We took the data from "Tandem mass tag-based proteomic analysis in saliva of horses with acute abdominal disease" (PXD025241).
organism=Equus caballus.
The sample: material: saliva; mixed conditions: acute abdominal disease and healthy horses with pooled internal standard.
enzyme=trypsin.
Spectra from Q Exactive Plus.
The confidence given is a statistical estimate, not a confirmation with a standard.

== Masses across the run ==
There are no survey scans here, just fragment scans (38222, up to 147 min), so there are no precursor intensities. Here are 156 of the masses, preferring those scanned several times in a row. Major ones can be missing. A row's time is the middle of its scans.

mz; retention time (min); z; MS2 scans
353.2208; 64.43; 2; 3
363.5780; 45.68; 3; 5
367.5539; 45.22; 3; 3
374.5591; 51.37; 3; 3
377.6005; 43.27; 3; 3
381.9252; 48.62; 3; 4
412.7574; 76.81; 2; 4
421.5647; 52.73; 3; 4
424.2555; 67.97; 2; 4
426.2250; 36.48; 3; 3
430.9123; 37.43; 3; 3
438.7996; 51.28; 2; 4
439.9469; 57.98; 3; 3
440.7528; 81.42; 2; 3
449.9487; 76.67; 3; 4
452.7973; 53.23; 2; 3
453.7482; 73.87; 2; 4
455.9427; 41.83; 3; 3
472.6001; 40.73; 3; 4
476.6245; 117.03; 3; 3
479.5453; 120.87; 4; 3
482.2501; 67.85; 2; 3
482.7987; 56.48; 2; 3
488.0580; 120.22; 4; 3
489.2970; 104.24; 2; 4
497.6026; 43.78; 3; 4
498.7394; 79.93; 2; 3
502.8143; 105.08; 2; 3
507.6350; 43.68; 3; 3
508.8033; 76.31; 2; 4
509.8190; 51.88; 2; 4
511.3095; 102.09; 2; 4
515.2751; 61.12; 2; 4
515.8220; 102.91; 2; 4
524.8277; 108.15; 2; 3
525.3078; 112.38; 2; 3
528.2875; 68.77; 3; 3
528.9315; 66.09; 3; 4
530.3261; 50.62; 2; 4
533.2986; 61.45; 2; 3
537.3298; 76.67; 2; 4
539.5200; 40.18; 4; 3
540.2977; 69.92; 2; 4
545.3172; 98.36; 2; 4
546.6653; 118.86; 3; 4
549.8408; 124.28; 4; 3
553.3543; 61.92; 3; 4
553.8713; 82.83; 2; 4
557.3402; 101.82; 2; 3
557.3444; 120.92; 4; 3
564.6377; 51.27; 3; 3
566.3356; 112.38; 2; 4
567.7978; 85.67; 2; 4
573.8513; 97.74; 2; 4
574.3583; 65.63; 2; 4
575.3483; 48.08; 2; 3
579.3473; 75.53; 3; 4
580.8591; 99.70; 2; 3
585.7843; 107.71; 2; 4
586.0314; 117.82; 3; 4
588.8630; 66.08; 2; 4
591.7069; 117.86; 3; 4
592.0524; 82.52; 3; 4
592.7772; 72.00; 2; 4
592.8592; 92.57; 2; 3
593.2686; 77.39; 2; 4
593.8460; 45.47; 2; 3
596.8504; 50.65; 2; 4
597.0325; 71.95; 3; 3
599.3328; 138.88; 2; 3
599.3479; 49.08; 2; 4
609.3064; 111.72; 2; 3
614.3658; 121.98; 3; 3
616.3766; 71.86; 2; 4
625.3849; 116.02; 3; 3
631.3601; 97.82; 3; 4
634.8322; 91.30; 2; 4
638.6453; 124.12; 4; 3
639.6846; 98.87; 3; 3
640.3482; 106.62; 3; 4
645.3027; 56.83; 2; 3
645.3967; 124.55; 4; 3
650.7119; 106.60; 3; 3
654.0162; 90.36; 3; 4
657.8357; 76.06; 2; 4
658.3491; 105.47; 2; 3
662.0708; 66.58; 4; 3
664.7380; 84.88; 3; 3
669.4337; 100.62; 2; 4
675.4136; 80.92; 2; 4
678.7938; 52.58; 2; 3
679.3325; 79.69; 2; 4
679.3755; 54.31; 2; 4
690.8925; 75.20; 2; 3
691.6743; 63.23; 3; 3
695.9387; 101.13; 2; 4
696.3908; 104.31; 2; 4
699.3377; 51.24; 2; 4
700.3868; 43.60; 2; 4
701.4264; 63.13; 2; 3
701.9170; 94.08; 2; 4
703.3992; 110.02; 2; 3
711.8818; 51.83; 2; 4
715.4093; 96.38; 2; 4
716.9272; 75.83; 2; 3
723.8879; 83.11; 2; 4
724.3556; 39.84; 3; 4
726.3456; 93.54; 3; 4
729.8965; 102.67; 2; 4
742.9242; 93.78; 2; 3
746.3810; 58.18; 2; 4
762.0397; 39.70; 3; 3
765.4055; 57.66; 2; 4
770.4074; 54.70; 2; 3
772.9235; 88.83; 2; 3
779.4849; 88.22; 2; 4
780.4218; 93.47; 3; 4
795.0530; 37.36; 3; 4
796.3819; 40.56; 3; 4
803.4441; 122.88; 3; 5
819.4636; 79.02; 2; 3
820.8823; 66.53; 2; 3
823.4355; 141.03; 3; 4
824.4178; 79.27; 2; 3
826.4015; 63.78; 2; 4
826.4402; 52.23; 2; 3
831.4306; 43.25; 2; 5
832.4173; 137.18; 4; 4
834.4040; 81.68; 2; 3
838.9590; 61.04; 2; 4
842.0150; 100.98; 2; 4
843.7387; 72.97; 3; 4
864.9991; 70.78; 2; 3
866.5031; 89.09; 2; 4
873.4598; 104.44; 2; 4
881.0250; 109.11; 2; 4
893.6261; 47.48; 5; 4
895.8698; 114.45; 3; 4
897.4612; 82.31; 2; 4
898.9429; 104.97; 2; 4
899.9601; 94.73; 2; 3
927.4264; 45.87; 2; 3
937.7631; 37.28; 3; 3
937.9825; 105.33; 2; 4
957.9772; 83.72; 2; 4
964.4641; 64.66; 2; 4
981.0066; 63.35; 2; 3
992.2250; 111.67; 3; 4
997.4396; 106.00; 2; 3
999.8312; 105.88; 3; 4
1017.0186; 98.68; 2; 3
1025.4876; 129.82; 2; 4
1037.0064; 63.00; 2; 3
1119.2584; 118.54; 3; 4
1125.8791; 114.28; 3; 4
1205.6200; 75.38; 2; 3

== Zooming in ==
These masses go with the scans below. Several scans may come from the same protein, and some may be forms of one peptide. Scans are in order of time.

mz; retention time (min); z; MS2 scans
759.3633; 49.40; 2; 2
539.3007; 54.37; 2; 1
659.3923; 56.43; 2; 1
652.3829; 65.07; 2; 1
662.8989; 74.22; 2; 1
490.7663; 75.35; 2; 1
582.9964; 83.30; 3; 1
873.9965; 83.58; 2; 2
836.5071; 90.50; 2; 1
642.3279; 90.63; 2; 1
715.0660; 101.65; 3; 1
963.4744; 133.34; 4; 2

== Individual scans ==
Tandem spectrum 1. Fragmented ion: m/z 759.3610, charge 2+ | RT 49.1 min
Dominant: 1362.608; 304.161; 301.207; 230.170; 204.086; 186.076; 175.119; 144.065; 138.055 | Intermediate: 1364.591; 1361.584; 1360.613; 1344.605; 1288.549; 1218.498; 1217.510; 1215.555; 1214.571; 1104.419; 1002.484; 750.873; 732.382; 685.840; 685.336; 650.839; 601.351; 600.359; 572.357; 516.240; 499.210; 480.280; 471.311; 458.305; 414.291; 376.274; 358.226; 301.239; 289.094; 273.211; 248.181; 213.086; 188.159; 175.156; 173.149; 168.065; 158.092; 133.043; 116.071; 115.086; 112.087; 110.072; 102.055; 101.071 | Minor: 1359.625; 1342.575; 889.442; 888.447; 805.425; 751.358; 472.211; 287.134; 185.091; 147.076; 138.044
Proposed peptide: [+229.1629]-ALGEC[+57.0215]QNPDER
ID confidence: probable
Lower-ranked matches: none
Protein: Transcobalamin 1 (TCN1, A0A9L0T6I6)
Identified fragments: y1 (175.119), y2 (304.161), y4 (516.240), y10 (1217.510), b1 (301.207), b2 (414.291), b3 (471.311), b4 (600.359), b6 (888.447), b7 (1002.484), b9 (1214.571), y1-NH3 (158.092), y2-NH3 (287.134), y4-NH3 (499.210), a1 (273.211), a4 (572.357), immonium Q (101.071), immonium E (102.055), immonium R-NH3 (112.087), immonium C(cam) (133.043), whole tag (230.170), b6 isotope (889.442)

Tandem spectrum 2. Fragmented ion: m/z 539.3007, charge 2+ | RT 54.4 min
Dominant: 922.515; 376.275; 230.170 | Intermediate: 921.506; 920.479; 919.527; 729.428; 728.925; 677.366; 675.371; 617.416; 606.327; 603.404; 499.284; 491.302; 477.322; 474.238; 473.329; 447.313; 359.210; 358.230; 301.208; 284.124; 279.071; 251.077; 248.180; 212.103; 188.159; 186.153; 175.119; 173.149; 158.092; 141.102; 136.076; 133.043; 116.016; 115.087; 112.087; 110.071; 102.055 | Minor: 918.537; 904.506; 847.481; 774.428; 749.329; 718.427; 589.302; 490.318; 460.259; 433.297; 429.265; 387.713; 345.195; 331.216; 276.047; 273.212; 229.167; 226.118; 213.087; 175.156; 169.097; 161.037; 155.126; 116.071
Proposed peptide: [+229.1629]-ALTC[+57.0215]VER
ID confidence: uncertain
Lower-ranked matches: none
Protein: Transcobalamin 1 (TCN1, A0A9L0T6I6), if the peptide is right
Identified fragments: y1 (175.119), b1 (301.208), b4 (675.371), b5 (774.428), y1-NH3 (158.092), a1 (273.212), immonium E (102.055), immonium R-NH3 (112.087), immonium C(cam) (133.043), whole tag (230.170)

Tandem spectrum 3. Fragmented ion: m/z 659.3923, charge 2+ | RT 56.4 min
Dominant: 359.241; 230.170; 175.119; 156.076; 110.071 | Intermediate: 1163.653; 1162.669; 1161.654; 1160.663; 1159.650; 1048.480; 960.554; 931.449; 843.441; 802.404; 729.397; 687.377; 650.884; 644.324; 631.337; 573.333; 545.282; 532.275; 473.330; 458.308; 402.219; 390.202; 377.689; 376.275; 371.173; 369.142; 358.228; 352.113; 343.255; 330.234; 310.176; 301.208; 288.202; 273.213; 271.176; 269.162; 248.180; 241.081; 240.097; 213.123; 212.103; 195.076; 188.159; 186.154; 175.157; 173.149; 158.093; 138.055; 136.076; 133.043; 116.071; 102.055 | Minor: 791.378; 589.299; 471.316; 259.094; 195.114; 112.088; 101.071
Proposed peptide: [+229.1629]-QIEENVK[+229.1629]
ID confidence: favoured
Lower-ranked matches: none
Protein: Transcobalamin 1 (TCN1, A0A9L0T6I6), if the peptide is right
Identified fragments: y1 (376.275), y6 (960.554), b1 (358.228), b2 (471.316), b4 (729.397), b5 (843.441), a1 (330.234), precursor-NH3^2+ (650.884), immonium Q (101.071), immonium E (102.055), whole tag (230.170)

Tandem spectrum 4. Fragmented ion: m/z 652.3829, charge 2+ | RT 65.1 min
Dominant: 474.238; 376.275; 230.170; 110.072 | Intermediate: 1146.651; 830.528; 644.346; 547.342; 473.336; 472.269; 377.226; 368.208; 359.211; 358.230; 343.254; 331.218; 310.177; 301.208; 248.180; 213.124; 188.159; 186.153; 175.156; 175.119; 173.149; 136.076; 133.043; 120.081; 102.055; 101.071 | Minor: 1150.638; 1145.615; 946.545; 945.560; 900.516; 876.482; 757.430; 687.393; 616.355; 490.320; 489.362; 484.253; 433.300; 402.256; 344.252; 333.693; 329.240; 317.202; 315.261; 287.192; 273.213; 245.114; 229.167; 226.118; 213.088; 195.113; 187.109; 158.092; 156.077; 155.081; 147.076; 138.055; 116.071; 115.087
Proposed peptide: [+229.1629]-EN[+0.9840]GLIGNK[+229.1629]
ID confidence: secure
Lower-ranked matches: none
Protein: Transcobalamin 1 (TCN1, A0A9L0T6I6)
Identified fragments: y1 (376.275), y2 (490.320), y3 (547.342), y6 (830.528), y7 (945.560), b1 (359.211), b2 (474.238), b4 (644.346), b5 (757.430), a1 (331.218), a4 (616.355), immonium E (102.055), whole tag (230.170)

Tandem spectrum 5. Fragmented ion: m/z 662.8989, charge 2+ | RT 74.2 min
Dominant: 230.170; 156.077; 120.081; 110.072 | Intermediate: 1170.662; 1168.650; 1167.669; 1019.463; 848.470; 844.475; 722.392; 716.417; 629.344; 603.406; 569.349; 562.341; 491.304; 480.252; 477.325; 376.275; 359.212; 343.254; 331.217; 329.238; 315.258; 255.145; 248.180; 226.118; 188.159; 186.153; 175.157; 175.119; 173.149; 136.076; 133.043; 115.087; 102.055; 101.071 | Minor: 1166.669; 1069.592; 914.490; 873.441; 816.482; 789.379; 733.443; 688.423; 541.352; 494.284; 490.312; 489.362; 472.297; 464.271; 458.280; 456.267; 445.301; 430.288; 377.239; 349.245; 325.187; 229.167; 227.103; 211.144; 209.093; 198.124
Proposed peptide: [+229.1629]-TYLDINK[+229.1629]
ID confidence: favoured
Lower-ranked matches: none
Protein: Transcobalamin 1 (TCN1, A0A9L0T6I6), if the peptide is right
Identified fragments: y1 (376.275), y2 (490.312), y3 (603.406), b1 (331.217), b2 (494.284), b4 (722.392), immonium Y (136.076), whole tag (230.170)

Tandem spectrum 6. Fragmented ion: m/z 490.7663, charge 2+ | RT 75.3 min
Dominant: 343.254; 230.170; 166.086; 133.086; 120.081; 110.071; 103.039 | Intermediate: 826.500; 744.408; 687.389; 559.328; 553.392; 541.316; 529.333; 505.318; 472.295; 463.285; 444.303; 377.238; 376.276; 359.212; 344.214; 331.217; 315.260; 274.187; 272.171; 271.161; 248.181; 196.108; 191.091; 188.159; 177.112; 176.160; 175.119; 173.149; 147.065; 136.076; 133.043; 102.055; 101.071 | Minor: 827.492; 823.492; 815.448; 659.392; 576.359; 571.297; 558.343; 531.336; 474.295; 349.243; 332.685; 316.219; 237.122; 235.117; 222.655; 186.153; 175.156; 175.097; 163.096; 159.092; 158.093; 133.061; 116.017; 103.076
Proposed peptide: [+229.1629]-EISQGAF
ID confidence: secure
Lower-ranked matches: none
Protein: Transcobalamin 1 (TCN1, A0A9L0T6I6)
Identified fragments: y1 (166.086), y2 (237.122), b1 (359.212), b2 (472.295), b3 (559.328), b4 (687.389), b5 (744.408), b6 (815.448), b3-H2O (541.316), a1 (331.217), a2 (444.303), a3 (531.336), a4 (659.392), immonium Q (101.071), immonium E (102.055), immonium F (120.081), whole tag (230.170)

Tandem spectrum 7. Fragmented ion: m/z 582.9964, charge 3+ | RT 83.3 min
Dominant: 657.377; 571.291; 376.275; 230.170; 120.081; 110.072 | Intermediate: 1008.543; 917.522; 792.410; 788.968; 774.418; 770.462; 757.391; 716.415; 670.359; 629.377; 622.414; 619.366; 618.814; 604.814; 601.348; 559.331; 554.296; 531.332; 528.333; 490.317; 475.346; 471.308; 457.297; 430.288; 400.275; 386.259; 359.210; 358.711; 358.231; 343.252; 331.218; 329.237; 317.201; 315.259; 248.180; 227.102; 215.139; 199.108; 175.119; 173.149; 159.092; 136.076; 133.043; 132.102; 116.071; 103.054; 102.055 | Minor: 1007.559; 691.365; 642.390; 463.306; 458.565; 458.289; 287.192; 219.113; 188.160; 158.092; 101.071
Proposed peptide: [+229.1629]-QVAELFNPENK[+229.1629]
ID confidence: secure
Lower-ranked matches: none
Protein: Transcobalamin 1 (TCN1, A0A9L0T6I6)
Identified fragments: y1 (376.275), y2 (490.317), y3 (619.366), y4 (716.415), y4^2+ (358.711), b1 (358.231), b2 (457.297), b3 (528.333), b4 (657.377), b5 (770.462), b6 (917.522), y3-H2O (601.348), immonium Q (101.071), immonium E (102.055), immonium F (120.081), whole tag (230.170)

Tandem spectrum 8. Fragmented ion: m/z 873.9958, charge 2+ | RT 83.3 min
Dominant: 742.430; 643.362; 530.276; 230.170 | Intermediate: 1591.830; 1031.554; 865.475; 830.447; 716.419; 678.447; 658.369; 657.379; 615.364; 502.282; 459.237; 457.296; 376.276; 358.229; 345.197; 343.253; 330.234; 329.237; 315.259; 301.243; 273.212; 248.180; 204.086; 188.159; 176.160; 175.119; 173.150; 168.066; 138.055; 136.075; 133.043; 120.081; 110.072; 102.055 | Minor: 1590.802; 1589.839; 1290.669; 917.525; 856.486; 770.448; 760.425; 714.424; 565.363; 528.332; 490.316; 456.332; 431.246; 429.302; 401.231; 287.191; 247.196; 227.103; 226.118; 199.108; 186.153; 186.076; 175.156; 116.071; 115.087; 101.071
Same neutral mass as scan 7, at another charge and at about the same time. The peaks in common include that scan's b2, b3, b4, b5, b6, y1, y2 and y4.
Proposed peptide: [+229.1629]-QVAELFNPENK[+229.1629]
ID confidence: secure
Lower-ranked matches: none
Protein: Transcobalamin 1 (TCN1, A0A9L0T6I6)
Identified fragments: y1 (376.276), y2 (490.316), y4 (716.419), y5 (830.447), y9 (1290.669), b1 (358.229), b2 (457.296), b3 (528.332), b4 (657.379), b5 (770.448), b6 (917.525), b7 (1031.554), a1 (330.234), a2 (429.302), precursor-NH3^2+ (865.475), immonium Q (101.071), immonium E (102.055), immonium F (120.081), whole tag (230.170)

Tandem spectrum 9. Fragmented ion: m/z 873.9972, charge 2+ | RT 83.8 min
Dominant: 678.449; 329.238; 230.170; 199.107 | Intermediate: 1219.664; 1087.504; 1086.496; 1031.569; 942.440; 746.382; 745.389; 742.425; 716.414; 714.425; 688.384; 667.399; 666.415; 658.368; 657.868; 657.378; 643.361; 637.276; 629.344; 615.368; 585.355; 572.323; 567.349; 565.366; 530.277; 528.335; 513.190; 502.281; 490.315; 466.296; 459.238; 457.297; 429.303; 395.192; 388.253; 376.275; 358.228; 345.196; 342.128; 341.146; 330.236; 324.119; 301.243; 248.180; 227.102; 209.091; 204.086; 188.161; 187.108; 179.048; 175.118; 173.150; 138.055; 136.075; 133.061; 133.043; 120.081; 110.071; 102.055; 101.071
Same precursor as scan 8. The peaks in common include that scan's b1, b2, b3, b4, b7, y1, y2 and y4.
Proposed peptide: [+229.1629]-QVAELFNPENK[+229.1629]
ID confidence: secure
Lower-ranked matches: none
Protein: Transcobalamin 1 (TCN1, A0A9L0T6I6)
Identified fragments: y1 (376.275), y2 (490.315), y4 (716.414), y8 (1219.664), b1 (358.228), b2 (457.297), b3 (528.335), b4 (657.378), b7 (1031.569), a1 (330.236), a2 (429.303), immonium Q (101.071), immonium E (102.055), immonium F (120.081), whole tag (230.170)

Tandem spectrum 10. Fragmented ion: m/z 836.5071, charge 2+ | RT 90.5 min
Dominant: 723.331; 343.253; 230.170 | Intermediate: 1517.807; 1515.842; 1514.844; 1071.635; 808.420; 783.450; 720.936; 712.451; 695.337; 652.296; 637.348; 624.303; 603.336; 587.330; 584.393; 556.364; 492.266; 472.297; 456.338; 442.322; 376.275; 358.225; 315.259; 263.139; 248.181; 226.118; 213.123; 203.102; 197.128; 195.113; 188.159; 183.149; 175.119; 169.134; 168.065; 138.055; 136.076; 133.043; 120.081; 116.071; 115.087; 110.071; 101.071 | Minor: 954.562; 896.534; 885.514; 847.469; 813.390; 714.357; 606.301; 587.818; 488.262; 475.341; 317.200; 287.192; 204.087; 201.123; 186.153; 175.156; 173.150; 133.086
Proposed peptide: [+229.1629]-LIQQIEENVK[+229.1629]
ID confidence: secure
Lower-ranked matches: none
Protein: Transcobalamin 1 (TCN1, A0A9L0T6I6)
Identified fragments: y1 (376.275), y2 (475.341), y5 (847.469), b1 (343.253), b2 (456.338), b3 (584.393), b4 (712.451), a1 (315.259), immonium Q (101.071), whole tag (230.170)

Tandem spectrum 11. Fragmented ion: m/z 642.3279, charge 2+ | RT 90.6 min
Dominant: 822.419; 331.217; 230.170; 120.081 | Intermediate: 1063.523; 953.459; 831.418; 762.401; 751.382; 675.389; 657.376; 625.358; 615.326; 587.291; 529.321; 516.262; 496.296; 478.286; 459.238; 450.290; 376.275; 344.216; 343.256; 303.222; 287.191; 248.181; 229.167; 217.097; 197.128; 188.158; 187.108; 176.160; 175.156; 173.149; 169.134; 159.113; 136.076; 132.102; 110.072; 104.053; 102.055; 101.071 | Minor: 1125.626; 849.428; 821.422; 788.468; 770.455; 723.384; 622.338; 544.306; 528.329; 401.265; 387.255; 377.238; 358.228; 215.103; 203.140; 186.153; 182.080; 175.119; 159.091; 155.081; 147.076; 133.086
Proposed peptide: [+229.1629]-FSTGEAMQAL
ID confidence: probable
Lower-ranked matches: none
Protein: Transcobalamin 1 (TCN1, A0A9L0T6I6)
Identified fragments: y1 (132.102), y2 (203.140), b1 (377.238), b4 (622.338), b5 (751.382), b6 (822.419), b7 (953.459), a5 (723.384), immonium Q (101.071), immonium E (102.055), immonium M (104.053), immonium F (120.081), whole tag (230.170)

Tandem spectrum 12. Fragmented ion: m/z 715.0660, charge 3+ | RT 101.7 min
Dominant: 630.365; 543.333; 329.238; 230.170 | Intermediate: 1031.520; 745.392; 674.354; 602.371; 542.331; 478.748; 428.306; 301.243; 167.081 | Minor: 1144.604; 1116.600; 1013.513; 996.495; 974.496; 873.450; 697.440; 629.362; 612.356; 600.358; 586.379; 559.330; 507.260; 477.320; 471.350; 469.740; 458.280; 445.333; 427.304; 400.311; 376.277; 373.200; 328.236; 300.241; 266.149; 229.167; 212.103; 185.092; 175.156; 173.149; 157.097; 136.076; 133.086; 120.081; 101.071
Proposed peptide: [+229.1629]-FIYDNNLVSQLETK[+229.1629] picked at isotope +1
ID confidence: outside chance
Lower-ranked matches: none
Protein: Transcobalamin 1 (TCN1, A0A9L0T6I6), if the peptide is right
Identified fragments: y1 (376.277), y2 (477.320), b6 (996.495), immonium Q (101.071), immonium F (120.081), immonium Y (136.076), whole tag (230.170)

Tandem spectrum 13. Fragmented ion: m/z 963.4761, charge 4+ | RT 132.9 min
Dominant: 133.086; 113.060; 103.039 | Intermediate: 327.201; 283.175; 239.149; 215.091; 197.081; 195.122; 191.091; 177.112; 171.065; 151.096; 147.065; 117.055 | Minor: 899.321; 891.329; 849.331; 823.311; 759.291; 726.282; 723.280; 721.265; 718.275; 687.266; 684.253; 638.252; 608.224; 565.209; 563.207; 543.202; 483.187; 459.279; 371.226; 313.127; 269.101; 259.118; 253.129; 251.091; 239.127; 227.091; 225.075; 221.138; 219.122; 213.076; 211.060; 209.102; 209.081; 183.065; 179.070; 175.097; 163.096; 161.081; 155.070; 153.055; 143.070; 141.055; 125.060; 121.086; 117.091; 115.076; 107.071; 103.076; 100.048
Proposed peptide: not identified

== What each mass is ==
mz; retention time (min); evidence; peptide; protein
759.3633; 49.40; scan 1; [+229.1629]-ALGEC[+57.0215]QNPDER; TCN1
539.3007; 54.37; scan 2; [+229.1629]-ALTC[+57.0215]VER (uncertain); TCN1, if the peptide is right
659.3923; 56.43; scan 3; [+229.1629]-QIEENVK[+229.1629] (uncertain); TCN1, if the peptide is right
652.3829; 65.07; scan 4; [+229.1629]-EN[+0.9840]GLIGNK[+229.1629]; TCN1
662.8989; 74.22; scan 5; [+229.1629]-TYLDINK[+229.1629] (uncertain); TCN1, if the peptide is right
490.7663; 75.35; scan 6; [+229.1629]-EISQGAF; TCN1
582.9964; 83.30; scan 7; [+229.1629]-QVAELFNPENK[+229.1629]; TCN1
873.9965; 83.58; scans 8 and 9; [+229.1629]-QVAELFNPENK[+229.1629]; TCN1
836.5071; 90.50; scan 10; [+229.1629]-LIQQIEENVK[+229.1629]; TCN1
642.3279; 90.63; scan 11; [+229.1629]-FSTGEAMQAL; TCN1
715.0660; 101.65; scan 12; [+229.1629]-FIYDNNLVSQLETK[+229.1629] picked at isotope +1 (only a guess); TCN1, if the peptide is right
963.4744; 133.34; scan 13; unknown; -

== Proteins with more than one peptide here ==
- Scans 1, 4, 6, 7, 8, 9, 10 and 11: 6 peptides of Transcobalamin 1 (TCN1, A0A9L0T6I6). These scans cover residues 82-91, 108-118, 172-182, 238-255 and 279-285 of its 436 residues. Scans 2, 3, 5 and 12 may belong here too.